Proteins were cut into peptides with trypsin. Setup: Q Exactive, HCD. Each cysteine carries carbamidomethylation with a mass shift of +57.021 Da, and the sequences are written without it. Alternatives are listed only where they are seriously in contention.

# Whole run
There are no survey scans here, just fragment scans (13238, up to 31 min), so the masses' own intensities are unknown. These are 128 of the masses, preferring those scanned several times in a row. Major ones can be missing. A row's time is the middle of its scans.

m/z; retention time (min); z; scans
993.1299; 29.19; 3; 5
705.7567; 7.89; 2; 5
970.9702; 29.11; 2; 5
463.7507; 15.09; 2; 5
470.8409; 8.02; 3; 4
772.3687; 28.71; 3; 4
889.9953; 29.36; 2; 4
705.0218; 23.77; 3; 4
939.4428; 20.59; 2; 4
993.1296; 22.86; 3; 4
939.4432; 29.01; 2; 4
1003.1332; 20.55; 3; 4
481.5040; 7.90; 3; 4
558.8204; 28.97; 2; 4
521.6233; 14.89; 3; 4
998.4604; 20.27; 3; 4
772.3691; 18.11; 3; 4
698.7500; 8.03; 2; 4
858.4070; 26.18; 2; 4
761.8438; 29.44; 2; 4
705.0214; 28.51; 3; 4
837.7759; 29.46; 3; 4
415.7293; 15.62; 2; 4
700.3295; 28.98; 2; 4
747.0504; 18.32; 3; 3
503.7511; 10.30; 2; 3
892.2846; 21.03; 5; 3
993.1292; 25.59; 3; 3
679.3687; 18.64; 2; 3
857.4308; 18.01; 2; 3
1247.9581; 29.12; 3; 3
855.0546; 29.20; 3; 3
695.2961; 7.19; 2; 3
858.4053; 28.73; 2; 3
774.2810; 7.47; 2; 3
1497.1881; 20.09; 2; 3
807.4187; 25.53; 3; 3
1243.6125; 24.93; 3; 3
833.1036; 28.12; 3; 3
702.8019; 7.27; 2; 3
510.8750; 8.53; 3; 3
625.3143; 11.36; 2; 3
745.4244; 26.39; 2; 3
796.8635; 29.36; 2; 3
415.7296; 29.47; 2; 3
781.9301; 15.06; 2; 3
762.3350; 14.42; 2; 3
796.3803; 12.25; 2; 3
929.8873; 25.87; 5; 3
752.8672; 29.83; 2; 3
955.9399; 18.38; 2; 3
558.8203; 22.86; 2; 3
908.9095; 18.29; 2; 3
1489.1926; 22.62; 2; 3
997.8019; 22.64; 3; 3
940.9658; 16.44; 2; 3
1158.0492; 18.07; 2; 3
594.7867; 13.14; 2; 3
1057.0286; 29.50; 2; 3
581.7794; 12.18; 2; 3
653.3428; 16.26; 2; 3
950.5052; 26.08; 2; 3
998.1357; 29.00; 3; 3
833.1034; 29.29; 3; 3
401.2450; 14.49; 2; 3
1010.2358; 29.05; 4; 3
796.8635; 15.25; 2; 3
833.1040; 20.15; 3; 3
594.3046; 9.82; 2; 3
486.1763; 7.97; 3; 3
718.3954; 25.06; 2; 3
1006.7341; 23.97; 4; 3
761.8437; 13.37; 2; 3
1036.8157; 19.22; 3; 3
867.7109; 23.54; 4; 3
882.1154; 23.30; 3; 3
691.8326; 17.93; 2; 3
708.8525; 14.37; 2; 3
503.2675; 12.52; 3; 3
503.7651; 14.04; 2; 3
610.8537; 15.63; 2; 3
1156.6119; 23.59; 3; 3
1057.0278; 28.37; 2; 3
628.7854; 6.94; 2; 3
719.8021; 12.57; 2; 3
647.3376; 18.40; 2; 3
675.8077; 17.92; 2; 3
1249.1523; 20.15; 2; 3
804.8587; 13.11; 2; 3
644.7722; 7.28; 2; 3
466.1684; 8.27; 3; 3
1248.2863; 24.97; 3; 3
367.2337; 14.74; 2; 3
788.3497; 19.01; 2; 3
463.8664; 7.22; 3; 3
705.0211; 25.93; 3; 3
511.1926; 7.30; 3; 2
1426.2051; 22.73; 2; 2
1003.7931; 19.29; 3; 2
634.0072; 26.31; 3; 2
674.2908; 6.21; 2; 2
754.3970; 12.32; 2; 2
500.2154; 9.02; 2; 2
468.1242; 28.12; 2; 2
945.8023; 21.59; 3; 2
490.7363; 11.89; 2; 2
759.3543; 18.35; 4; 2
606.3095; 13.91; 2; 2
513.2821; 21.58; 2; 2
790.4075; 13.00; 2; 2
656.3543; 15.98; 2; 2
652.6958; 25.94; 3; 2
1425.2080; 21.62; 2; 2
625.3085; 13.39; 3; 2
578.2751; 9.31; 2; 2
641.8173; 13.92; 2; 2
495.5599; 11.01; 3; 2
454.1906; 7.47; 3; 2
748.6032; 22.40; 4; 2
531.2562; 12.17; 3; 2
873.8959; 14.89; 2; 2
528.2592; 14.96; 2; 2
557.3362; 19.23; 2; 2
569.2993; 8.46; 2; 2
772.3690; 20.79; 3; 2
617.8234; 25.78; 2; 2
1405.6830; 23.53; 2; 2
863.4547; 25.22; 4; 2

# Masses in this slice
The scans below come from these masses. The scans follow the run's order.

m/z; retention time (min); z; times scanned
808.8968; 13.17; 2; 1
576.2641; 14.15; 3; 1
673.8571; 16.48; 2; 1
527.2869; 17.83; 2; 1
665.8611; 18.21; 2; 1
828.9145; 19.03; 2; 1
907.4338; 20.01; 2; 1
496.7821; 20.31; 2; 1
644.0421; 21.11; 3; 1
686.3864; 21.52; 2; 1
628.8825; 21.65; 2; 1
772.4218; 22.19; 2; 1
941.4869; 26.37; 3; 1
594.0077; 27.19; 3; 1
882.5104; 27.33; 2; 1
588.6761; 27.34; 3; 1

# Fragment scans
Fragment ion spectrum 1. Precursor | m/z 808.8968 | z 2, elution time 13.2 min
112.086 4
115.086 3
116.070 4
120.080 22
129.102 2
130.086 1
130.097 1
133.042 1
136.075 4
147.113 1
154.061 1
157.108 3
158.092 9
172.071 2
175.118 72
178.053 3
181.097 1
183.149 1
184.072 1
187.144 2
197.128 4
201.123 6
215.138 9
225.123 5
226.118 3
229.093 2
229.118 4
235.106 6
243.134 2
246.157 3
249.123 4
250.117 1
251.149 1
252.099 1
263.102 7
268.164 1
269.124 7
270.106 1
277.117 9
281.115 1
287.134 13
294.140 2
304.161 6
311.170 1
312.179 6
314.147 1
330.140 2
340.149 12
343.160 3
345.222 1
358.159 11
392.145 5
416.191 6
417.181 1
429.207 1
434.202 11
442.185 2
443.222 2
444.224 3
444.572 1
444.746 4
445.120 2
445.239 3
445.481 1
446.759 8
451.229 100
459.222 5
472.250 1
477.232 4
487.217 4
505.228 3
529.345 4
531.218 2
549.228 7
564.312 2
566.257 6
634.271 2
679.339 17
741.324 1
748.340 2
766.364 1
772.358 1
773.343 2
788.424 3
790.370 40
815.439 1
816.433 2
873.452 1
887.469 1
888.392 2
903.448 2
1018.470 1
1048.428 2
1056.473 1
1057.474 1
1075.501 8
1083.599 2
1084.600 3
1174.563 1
Peak assignments: 112.086 -> immonium R-NH3; 157.108 -> y1-H2O; 158.092 -> y1-NH3; 175.118 -> y1; 187.144 -> a2; 197.128 -> b2-H2O; 215.138 -> b2; 246.157 -> y2; 311.170 -> b3-H2O; 330.140 -> int TNN; 345.222 -> y3; 429.207 -> int TNNV; 443.222 -> b4; 529.345 -> y5; 788.424 -> y8; 903.448 -> y9; 1018.470 -> y10; 1057.474 -> y11-H2O; 1075.501 -> y11; 1174.563 -> y12
Peptide matches:
1) ITNNVGDDSGDALVAR - very high

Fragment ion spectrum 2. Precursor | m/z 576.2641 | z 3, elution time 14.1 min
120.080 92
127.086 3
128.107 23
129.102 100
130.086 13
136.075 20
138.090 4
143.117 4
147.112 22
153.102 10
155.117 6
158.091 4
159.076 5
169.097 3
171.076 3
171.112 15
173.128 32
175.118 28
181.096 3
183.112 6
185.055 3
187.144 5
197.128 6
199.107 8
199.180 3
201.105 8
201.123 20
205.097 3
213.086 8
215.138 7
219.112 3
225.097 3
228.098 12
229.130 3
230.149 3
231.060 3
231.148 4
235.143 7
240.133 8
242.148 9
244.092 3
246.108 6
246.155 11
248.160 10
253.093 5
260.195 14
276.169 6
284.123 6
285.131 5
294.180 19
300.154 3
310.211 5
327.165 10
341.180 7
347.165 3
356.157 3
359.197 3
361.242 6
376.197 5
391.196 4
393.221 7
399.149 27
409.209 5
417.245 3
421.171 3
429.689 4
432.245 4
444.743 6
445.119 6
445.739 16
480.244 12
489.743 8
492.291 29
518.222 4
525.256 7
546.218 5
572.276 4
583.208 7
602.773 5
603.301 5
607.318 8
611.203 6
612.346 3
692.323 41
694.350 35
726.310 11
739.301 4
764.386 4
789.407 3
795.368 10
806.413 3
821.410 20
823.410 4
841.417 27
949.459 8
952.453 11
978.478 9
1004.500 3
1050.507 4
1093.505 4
Peak assignments: 120.080 -> immonium F; 158.091 -> y1-NH3; 175.118 -> y1; 229.130 -> y2-NH3; 246.155 -> y2; 276.169 -> b2; 376.197 -> y3-NH3; 391.196 -> b3; 393.221 -> y3; 489.743 -> y8²⁺; 492.291 -> y4; 602.773 -> y10-NH3²⁺; 607.318 -> y5; 694.350 -> y6; 726.310 -> y12²⁺; 823.410 -> y7-H2O; 841.417 -> y7; 978.478 -> y8; 1093.505 -> y9
Peptide matches:
1) FKDDQDHFSDVFAR - very high

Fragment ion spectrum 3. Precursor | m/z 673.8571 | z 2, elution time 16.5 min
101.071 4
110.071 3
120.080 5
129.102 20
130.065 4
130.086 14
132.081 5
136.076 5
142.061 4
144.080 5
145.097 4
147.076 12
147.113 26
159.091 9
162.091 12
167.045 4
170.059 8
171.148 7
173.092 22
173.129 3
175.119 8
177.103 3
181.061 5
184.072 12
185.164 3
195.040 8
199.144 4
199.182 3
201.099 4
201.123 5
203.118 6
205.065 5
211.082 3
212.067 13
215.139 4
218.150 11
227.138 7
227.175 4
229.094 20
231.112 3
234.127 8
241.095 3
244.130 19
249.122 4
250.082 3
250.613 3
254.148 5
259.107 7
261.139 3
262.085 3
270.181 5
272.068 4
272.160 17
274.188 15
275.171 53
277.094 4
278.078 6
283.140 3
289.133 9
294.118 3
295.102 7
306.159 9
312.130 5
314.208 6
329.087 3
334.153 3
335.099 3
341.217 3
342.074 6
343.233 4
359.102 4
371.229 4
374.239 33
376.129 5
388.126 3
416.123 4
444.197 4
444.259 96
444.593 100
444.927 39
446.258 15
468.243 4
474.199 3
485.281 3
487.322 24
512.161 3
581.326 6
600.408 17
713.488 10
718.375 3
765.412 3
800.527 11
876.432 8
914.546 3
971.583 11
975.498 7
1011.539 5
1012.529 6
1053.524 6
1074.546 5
Peak assignments: 129.102 -> y1-H2O; 130.086 -> y1-NH3; 147.113 -> y1; 201.099 -> a2; 201.123 -> y2-NH3; 211.082 -> b2-H2O; 212.067 -> b2-NH3; 218.150 -> y2; 229.094 -> b2; 270.181 -> int LVG; 275.171 -> y3; 312.130 -> b3-CH4SO; 314.208 -> int SLL; 341.217 -> int LVGA; 359.102 -> b3-NH3; 374.239 -> y4; 376.129 -> b3; 416.123 -> b4-NH3; 487.322 -> y5; 600.408 -> y6; 713.488 -> y7; 800.527 -> y8; 971.583 -> y10
Peptide matches:
1) NNM(ox)GNSLLLVGAK - very high

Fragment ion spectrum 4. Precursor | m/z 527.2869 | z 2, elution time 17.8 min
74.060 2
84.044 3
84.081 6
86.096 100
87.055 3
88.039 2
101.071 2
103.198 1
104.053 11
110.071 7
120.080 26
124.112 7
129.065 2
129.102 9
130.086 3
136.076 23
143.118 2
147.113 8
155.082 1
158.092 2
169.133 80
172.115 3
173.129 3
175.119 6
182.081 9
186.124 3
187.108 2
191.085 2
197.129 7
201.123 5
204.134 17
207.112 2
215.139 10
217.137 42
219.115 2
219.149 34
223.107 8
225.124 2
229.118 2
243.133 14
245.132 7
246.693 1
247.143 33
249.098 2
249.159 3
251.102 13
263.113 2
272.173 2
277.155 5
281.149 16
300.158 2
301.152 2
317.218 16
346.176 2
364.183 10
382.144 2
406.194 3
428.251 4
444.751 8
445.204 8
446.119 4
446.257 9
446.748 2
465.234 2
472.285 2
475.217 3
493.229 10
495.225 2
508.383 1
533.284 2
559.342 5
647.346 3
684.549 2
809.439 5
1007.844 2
Peak assignments: 84.044 -> immonium E-H2O; 84.081 -> immonium K-NH3; 86.096 -> immonium L/I; 104.053 -> immonium M; 129.102 -> y1-H2O; 130.086 -> y1-NH3; 136.076 -> immonium Y; 147.113 -> y1; 186.124 -> y2-H2O; 187.108 -> y2-NH3; 204.134 -> y2; 217.137 -> a2; 245.132 -> b2; 317.218 -> y3; 346.176 -> int SYL-H2O; 364.183 -> int SYL; 382.144 -> int MSY; 406.194 -> int YLE; 428.251 -> y4-H2O; 446.257 -> y4; 493.229 -> int SYLE; 495.225 -> b4; 559.342 -> y5; 809.439 -> y7
Peptide matches:
1) IMSYLEIGK - very high

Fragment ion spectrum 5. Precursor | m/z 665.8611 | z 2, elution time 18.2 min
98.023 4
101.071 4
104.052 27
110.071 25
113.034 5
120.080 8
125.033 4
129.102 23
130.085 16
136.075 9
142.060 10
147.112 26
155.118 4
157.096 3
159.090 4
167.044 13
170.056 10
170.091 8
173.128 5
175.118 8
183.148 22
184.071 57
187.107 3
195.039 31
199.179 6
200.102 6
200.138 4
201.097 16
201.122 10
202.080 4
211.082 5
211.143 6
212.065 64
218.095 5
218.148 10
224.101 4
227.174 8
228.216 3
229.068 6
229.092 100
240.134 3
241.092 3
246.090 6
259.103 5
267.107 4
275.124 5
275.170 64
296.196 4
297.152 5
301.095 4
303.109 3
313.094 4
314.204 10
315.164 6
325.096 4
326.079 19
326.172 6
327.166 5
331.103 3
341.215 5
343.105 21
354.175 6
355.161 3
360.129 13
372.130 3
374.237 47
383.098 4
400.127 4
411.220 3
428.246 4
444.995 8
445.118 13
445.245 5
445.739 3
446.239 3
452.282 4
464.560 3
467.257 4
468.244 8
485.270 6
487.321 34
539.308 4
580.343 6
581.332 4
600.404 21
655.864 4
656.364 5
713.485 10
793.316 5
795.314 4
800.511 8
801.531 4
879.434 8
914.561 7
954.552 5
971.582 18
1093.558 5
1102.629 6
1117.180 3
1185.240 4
Compared with scan 3, this peptide measures about 15.99 Da lighter. Recurring here: that scan's y2, y3, y4, y5, y6, y7, y8 and y10. Shifted by that mass: that scan's b3 to 360.129.
Peak assignments: 104.052 -> immonium M; 129.102 -> y1-H2O; 130.085 -> y1-NH3; 147.112 -> y1; 157.096 -> int VG; 184.071 -> int NS-H2O; 199.179 -> int LL-CO; 200.138 -> y2-H2O; 201.097 -> a2; 201.122 -> y2-NH3; 202.080 -> int NS; 211.082 -> b2-H2O; 212.065 -> b2-NH3; 218.095 -> int NM-CO; 218.148 -> y2; 227.174 -> int LL; 229.092 -> b2; 241.092 -> int GNS-H2O; 246.090 -> int NM; 259.103 -> int GNS; 275.170 -> y3; 296.196 -> int SLL-H2O; 297.152 -> int NSL-H2O; 303.109 -> int NMG; 314.204 -> int SLL; 315.164 -> int NSL; 341.215 -> int LVGA; 343.105 -> b3-NH3; 360.129 -> b3; 374.237 -> y4; 400.127 -> b4-NH3; 428.246 -> int NSLL; 487.321 -> y5; 600.404 -> y6; 713.485 -> y7; 800.511 -> y8; 914.561 -> y9; 954.552 -> y10-NH3; 971.582 -> y10; 1102.629 -> y11
Peptide matches:
1) NNMGNSLLLVGAK - very high

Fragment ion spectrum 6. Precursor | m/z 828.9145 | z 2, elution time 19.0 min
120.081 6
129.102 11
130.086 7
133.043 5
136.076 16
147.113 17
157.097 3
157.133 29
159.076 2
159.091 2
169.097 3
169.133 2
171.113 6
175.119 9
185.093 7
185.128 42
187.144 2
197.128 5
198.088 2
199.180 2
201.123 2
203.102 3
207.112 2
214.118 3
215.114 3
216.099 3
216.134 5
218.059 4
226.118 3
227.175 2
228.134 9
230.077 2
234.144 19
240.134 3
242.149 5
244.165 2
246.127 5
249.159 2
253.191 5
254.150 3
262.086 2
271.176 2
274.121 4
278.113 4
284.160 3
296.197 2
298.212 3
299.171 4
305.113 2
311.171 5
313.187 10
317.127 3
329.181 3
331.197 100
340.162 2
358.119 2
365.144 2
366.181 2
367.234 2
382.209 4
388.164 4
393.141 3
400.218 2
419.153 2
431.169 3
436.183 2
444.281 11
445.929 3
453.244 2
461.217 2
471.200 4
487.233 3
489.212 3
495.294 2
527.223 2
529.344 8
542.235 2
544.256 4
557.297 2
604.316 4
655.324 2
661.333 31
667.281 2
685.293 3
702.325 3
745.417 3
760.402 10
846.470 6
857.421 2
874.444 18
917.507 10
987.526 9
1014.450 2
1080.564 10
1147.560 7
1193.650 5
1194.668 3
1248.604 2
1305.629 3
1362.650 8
Peak assignments: 136.076 -> immonium Y; 159.076 -> a2; 175.119 -> y1; 216.099 -> a3; 529.344 -> y5; 745.417 -> y7; 846.470 -> y8; 917.507 -> y9; 1080.564 -> y10; 1193.650 -> y11
Peptide matches:
1) ADGGYLYATTDLAAVR - high

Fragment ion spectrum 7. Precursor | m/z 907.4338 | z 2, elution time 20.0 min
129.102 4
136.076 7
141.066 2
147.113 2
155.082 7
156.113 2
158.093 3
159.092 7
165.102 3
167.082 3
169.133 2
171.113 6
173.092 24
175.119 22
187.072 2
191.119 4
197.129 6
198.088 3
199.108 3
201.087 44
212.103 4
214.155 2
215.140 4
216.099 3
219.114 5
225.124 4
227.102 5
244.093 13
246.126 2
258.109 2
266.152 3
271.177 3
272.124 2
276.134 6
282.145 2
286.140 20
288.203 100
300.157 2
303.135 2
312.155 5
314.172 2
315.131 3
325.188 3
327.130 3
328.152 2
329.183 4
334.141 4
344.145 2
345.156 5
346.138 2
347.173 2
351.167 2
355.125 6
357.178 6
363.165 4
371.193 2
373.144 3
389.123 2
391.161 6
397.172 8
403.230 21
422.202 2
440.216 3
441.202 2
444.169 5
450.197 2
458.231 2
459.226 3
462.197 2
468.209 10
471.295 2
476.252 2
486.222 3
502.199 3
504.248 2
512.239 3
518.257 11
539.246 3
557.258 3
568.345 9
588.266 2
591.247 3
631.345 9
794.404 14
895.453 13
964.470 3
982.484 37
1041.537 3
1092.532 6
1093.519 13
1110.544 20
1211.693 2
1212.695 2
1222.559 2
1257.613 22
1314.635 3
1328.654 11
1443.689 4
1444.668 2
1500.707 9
Peak assignments: no assignments
Peptide matches: no reliable match

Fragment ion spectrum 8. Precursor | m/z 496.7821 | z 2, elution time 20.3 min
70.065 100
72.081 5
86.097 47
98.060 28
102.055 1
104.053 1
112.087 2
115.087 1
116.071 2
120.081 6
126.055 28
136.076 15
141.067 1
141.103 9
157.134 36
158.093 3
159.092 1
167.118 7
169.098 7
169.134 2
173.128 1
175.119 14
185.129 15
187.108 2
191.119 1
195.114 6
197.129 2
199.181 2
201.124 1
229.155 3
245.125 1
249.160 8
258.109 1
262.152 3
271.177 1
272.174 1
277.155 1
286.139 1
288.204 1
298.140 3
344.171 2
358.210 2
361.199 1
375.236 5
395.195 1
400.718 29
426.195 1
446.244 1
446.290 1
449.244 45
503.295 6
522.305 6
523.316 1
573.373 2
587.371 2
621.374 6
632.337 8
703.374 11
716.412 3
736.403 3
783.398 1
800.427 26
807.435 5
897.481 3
Peak assignments: 72.081 -> immonium V; 86.097 -> immonium L/I; 112.087 -> immonium R-NH3; 120.081 -> immonium F; 157.134 -> a2; 158.093 -> y1-NH3; 167.118 -> b2-H2O; 175.119 -> y1; 185.129 -> b2; 271.177 -> y2-NH3; 286.139 -> int ADV; 288.204 -> y2; 358.210 -> y3-NH3; 375.236 -> y3; 522.305 -> y4; 621.374 -> y5; 736.403 -> y6; 807.435 -> y7
Peptide matches:
1) ALADVFSLR picked at isotope +1 - high
2) LYELIWR - very low
More than one peptide fits the precursor and some of the fragments.

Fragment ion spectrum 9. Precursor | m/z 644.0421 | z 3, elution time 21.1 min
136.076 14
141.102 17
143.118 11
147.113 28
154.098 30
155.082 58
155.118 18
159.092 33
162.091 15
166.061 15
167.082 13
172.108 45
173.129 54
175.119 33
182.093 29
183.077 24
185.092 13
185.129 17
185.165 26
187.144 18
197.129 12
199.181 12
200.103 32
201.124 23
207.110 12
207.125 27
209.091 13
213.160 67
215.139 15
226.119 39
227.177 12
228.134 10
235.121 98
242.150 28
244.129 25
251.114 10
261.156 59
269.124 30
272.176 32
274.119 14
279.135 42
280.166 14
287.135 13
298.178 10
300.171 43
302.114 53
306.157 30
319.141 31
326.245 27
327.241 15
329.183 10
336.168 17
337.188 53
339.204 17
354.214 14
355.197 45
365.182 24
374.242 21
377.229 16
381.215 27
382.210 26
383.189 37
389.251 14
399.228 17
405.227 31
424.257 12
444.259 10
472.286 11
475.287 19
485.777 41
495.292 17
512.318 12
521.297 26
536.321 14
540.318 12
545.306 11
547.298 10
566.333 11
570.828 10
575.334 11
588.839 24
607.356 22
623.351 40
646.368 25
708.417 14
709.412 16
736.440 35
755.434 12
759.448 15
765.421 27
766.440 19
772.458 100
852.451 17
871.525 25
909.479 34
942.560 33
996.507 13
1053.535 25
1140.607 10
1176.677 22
Peak assignments: 147.113 -> y1; 172.108 -> a2; 182.093 -> b2-H2O; 183.077 -> b2-NH3; 200.103 -> b2; 242.150 -> int LAG; 244.129 -> y2-NH3; 261.156 -> y2; 269.124 -> b3-H2O; 280.166 -> int PSL-H2O; 287.135 -> b3; 298.178 -> int PSL; 306.157 -> int PHA; 329.183 -> int TLN; 339.204 -> int AGLP; 355.197 -> int AVPS; 374.242 -> y3; 382.210 -> b4-H2O; 383.189 -> b4-NH3; 405.227 -> int GLPH; 475.287 -> y4; 485.777 -> b10-H2O²⁺; 495.292 -> b5-H2O; 521.297 -> b11-H2O²⁺; 540.318 -> y10²⁺; 566.333 -> b6-H2O; 570.828 -> b12-H2O²⁺; 588.839 -> y11²⁺; 623.351 -> b7-H2O; 709.412 -> y14²⁺; 736.440 -> b8-H2O; 755.434 -> y7-NH3; 772.458 -> y7; 871.525 -> y8; 942.560 -> y9; 1176.677 -> y11
Peptide matches:
1) QASILAGLPHAVPSLTLNK - very high

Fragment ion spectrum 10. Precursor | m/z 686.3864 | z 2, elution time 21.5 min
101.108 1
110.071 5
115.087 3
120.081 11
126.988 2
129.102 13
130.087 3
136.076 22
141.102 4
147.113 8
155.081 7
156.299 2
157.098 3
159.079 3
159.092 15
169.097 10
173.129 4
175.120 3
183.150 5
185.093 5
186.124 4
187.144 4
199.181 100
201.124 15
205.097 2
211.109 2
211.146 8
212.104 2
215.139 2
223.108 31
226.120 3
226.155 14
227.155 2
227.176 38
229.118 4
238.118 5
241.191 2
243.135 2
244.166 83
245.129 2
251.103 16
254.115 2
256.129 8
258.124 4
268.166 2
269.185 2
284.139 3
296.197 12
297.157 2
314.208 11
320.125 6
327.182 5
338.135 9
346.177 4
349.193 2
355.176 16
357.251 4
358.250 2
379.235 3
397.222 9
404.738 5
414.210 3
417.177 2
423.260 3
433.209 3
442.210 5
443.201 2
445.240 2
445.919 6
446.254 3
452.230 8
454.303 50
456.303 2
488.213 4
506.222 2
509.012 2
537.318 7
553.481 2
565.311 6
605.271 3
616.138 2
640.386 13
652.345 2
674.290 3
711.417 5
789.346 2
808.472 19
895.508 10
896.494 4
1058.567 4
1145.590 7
Peak assignments: 101.108 -> immonium K; 129.102 -> y1-H2O; 130.087 -> y1-NH3; 136.076 -> immonium Y; 141.102 -> int PA-CO; 147.113 -> y1; 157.098 -> int SP-CO; 159.092 -> immonium W; 169.097 -> int PA; 173.129 -> int LS-CO; 183.150 -> int PL-CO; 185.093 -> int SP; 199.181 -> a2; 201.124 -> int LS; 211.146 -> int PL; 223.108 -> int SY-CO; 226.155 -> y2-H2O; 227.155 -> y2-H2O 13C; 227.176 -> b2; 238.118 -> int SPA-H2O; 244.166 -> y2; 251.103 -> int SY; 256.129 -> int SPA; 258.124 -> int AW; 284.139 -> int WP; 296.197 -> b3-H2O; 314.208 -> b3; 320.125 -> int SYS-H2O; 338.135 -> int SYS; 355.176 -> int PAW; 357.251 -> y3; 397.222 -> int WPL; 404.738 -> y7²⁺; 442.210 -> int SPAW; 452.230 -> int PAWP; 454.303 -> y4; 565.311 -> int PAWPL; 640.386 -> y5; 711.417 -> y6; 808.472 -> y7; 895.508 -> y8; 1058.567 -> y9; 1145.590 -> y10
Peptide matches:
1) LLSYSPAWPLPK - very high

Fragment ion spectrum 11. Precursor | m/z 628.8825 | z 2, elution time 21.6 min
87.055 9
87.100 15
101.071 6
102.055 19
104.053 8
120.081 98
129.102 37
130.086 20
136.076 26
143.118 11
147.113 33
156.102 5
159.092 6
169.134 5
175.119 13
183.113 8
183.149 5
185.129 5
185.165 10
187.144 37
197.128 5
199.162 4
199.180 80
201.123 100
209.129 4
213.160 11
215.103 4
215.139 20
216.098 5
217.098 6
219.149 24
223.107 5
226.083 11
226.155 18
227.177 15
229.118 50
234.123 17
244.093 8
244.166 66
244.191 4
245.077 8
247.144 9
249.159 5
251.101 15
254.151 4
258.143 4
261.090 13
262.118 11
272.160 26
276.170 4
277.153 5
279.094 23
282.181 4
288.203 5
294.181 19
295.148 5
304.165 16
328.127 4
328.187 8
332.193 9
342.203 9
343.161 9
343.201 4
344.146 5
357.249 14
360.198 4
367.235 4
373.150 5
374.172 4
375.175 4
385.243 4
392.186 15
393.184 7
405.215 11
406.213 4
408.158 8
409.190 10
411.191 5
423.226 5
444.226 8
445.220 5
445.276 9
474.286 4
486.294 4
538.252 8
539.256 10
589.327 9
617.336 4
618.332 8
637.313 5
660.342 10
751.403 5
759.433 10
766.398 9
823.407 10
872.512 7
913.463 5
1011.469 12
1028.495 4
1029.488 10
Peak assignments: 101.071 -> immonium Q; 129.102 -> y1-H2O; 130.086 -> y1-NH3; 147.113 -> y1; 187.144 -> a2; 197.128 -> b2-H2O; 215.139 -> b2; 244.166 -> a3; 254.151 -> b3-H2O; 258.143 -> y2-NH3; 272.160 -> b3; 332.193 -> y3; 343.201 -> y7-NH3²⁺; 357.249 -> a4; 367.235 -> b4-H2O; 385.243 -> b4; 445.276 -> y4; 589.327 -> y6; 759.433 -> y8; 872.512 -> y9
Peptide matches:
1) TLGILGLGSIGQK - very high

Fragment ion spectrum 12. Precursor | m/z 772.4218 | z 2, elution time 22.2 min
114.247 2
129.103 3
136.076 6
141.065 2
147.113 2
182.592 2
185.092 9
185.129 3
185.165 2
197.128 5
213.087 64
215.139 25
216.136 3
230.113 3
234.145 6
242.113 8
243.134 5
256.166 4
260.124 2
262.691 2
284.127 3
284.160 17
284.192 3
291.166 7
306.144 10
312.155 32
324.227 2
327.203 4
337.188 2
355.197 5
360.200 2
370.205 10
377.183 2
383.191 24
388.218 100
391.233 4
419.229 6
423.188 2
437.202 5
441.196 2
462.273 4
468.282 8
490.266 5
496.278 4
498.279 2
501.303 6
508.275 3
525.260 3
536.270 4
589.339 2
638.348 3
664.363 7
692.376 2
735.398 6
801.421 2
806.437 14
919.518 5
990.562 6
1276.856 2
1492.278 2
Peak assignments: 129.103 -> y1-H2O; 136.076 -> immonium Y; 147.113 -> y1; 185.092 -> int PD-CO; 185.129 -> int AI; 213.087 -> int PD; 215.139 -> a2; 216.136 -> y2-H2O; 234.145 -> y2; 242.113 -> int PGS; 243.134 -> b2; 256.166 -> int AIA; 291.166 -> y3; 306.144 -> int AAY; 312.155 -> int PDV; 327.203 -> int AIAA; 355.197 -> int IPGS; 370.205 -> y4-H2O; 383.191 -> int PDVA; 388.218 -> y4; 419.229 -> int IAAY; 437.202 -> b4-H2O; 496.278 -> int PDVAI; 501.303 -> y5; 536.270 -> b5-H2O; 664.363 -> y6; 735.398 -> y7; 806.437 -> y8; 919.518 -> y9; 990.562 -> y10
Peptide matches:
1) ELPDVAIAAYIPGSK - very high

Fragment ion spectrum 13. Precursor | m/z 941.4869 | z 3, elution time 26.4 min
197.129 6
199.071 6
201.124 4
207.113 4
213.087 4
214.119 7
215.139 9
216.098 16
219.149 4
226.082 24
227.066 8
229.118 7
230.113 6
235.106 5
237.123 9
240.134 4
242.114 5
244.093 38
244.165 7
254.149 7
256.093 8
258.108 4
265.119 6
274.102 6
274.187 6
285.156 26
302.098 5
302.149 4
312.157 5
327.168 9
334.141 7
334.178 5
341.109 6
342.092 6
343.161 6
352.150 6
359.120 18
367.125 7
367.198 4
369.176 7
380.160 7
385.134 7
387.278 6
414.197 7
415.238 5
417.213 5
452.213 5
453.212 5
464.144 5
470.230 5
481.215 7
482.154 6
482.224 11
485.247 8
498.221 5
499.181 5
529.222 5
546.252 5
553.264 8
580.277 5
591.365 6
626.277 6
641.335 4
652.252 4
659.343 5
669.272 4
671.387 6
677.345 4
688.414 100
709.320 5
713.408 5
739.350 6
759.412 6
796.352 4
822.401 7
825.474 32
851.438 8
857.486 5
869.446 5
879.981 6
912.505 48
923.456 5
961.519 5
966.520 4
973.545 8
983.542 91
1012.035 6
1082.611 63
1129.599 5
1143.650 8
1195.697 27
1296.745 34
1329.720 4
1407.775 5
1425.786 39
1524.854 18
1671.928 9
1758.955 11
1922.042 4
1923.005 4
Peak assignments: 197.129 -> int TL-H2O; 201.124 -> int VE-CO; 207.113 -> int SF-CO; 214.119 -> int VN; 215.139 -> int TL; 216.098 -> int NE-CO; 226.082 -> int NE-H2O; 229.118 -> int VE; 235.106 -> int SF; 237.123 -> int TY-CO; 244.093 -> int NE; 256.093 -> int DGT-H2O; 265.119 -> int TY; 274.102 -> int DGT; 274.187 -> y2; 285.156 -> b3; 302.098 -> int EDG; 302.149 -> int PGF; 334.141 -> int TYS-H2O; 334.178 -> int SFV; 341.109 -> int NED-H2O; 343.161 -> int VNE; 352.150 -> int TYS; 359.120 -> int NED; 414.197 -> b4; 415.238 -> int PGFI; 529.222 -> b5; 591.365 -> y5; 671.387 -> y6-NH3; 688.414 -> y6; 825.474 -> y7; 879.981 -> y16²⁺; 912.505 -> y8; 961.519 -> y17²⁺; 966.520 -> y9-NH3; 983.542 -> y9; 1012.035 -> y18²⁺; 1082.611 -> y10; 1195.697 -> y11; 1296.745 -> y12; 1407.775 -> y13-H2O; 1425.786 -> y13; 1524.854 -> y14; 1671.928 -> y15; 1758.955 -> y16
Peptide matches:
1) AVNEDGTLTYSFVETLVASHPGFIVR - very high

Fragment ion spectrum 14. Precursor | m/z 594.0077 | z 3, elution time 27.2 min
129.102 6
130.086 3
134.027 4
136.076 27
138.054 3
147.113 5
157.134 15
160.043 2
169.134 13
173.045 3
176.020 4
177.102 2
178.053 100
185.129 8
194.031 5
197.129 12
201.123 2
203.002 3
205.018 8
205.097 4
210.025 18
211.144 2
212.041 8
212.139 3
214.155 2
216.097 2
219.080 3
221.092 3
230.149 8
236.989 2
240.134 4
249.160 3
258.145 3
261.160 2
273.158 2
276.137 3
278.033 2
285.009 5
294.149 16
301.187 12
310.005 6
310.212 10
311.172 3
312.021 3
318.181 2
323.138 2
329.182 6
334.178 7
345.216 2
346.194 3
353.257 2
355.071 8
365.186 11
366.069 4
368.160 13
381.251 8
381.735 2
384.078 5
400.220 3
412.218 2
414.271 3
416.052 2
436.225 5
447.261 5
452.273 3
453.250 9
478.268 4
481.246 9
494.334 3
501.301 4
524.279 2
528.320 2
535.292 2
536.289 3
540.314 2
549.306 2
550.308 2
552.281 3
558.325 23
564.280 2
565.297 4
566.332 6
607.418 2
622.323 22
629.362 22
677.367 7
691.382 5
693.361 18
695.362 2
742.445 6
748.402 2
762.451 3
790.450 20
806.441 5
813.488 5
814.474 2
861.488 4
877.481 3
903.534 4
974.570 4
Peak assignments: 129.102 -> y1-H2O; 130.086 -> y1-NH3; 136.076 -> immonium Y; 147.113 -> y1; 177.102 -> a2; 205.097 -> b2; 216.097 -> int AGS; 230.149 -> y2-CH4SO; 240.134 -> int GSL-H2O; 258.145 -> int GSL; 276.137 -> y2-H2O; 294.149 -> y2; 301.187 -> y3-CH4SO; 310.212 -> int LPV; 329.182 -> int LAGS; 334.178 -> int GYI; 365.186 -> y3; 368.160 -> b3; 381.251 -> int PVLA; 414.271 -> y4-CH4SO; 447.261 -> int GYIL; 453.250 -> a4; 478.268 -> y4; 481.246 -> b4; 494.334 -> int PVLAL; 501.301 -> y5-CH4SO; 558.325 -> y6-CH4SO; 565.297 -> y5; 622.323 -> y6; 629.362 -> y7-CH4SO; 691.382 -> b6; 693.361 -> y7; 742.445 -> y8-CH4SO; 762.451 -> a7; 790.450 -> b7; 806.441 -> y8; 813.488 -> y9-CH4SO; 877.481 -> y9; 903.534 -> b8; 974.570 -> b9
Peptide matches:
1) FGYILPVLALAGSLAM(ox)K - very high

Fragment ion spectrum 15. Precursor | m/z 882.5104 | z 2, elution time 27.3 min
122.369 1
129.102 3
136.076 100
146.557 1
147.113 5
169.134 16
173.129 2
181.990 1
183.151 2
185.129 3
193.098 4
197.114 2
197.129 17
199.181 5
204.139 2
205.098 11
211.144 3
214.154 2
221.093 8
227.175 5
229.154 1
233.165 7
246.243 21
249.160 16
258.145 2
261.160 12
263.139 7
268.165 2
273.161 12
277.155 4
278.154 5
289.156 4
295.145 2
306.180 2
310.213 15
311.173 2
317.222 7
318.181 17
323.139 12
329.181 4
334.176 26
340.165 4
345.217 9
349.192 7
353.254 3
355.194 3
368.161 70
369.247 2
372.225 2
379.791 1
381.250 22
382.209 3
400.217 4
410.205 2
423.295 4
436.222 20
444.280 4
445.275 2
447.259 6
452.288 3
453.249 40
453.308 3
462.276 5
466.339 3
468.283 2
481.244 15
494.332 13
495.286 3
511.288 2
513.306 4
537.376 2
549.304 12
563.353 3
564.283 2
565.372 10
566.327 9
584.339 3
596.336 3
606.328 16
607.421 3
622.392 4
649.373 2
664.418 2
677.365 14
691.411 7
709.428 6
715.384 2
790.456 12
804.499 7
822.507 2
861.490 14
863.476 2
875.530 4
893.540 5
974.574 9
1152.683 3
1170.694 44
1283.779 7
Compared with scan 14, this peptide measures about 16.00 Da lighter. Shared peaks include that scan's b2, b3, b4, b7, b9 and y1. Shifted by that mass: scan 14's y2 to 278.154, y3 to 349.192, y4 to 462.276, y5 to 549.304, y6 to 606.328.
Peak assignments: 129.102 -> y1-H2O; 136.076 -> immonium Y; 147.113 -> y1; 169.134 -> int PV-CO; 183.151 -> int LP-CO; 185.129 -> int LA; 193.098 -> int GY-CO; 197.129 -> int PV; 199.181 -> int IL-CO; 205.098 -> b2; 211.144 -> int LP; 221.093 -> int GY; 227.175 -> int IL; 249.160 -> int YI-CO; 258.145 -> int GSL; 277.155 -> int YI; 278.154 -> y2; 310.213 -> int LPV; 329.181 -> int LAGS; 334.176 -> int GYI; 340.165 -> a3; 349.192 -> y3; 368.161 -> b3; 381.250 -> int PVLA; 423.295 -> int ILPV; 447.259 -> int GYIL; 453.249 -> a4; 462.276 -> y4; 481.244 -> b4; 494.332 -> int PVLAL; 549.304 -> y5; 565.372 -> int PVLALA; 606.328 -> y6; 677.365 -> y7; 790.456 -> b7; 861.490 -> y9; 974.574 -> b9; 1152.683 -> y12-H2O; 1170.694 -> y12; 1283.779 -> y13
Peptide matches:
1) FGYILPVLALAGSLAMK - very high

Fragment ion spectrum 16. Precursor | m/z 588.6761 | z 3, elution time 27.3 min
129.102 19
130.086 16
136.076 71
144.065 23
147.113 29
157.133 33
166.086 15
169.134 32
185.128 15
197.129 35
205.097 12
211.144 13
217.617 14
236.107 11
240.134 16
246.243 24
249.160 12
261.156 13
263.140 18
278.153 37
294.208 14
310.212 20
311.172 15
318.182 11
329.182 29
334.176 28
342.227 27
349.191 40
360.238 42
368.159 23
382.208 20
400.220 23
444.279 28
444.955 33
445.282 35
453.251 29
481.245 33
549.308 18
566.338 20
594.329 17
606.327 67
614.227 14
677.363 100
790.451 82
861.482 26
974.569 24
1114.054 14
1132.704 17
Same neutral mass as scan 15, in a different charge state and at about the same time. Recurring here: that scan's b9, y1, y2, y3, y5, y6, y7 and y9.
Peak assignments: 129.102 -> y1-H2O; 130.086 -> y1-NH3; 136.076 -> immonium Y; 147.113 -> y1; 157.133 -> int LA-CO; 169.134 -> int PV-CO; 185.128 -> int LA; 197.129 -> int PV; 205.097 -> b2; 211.144 -> int LP; 278.153 -> y2; 310.212 -> int LPV; 329.182 -> int LAGS; 334.176 -> int GYI; 349.191 -> y3; 368.159 -> b3; 453.251 -> a4; 481.245 -> b4; 549.308 -> y5; 594.329 -> b5; 606.327 -> y6; 677.363 -> y7; 790.451 -> b7; 861.482 -> y9; 974.569 -> b9
Peptide matches:
1) FGYILPVLALAGSLAMK - very high

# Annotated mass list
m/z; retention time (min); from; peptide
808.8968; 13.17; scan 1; ITNNVGDDSGDALVAR
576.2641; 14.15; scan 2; FKDDQDHFSDVFAR
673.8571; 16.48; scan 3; NNM(ox)GNSLLLVGAK
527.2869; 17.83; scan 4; IMSYLEIGK
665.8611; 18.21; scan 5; NNMGNSLLLVGAK
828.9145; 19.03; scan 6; ADGGYLYATTDLAAVR
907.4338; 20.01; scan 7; unknown
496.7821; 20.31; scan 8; ALADVFSLR picked at isotope +1
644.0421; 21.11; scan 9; QASILAGLPHAVPSLTLNK
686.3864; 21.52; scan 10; LLSYSPAWPLPK
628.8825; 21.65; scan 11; TLGILGLGSIGQK
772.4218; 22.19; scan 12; ELPDVAIAAYIPGSK
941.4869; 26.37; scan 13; AVNEDGTLTYSFVETLVASHPGFIVR
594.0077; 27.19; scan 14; FGYILPVLALAGSLAM(ox)K
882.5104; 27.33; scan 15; FGYILPVLALAGSLAMK
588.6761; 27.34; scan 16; FGYILPVLALAGSLAMK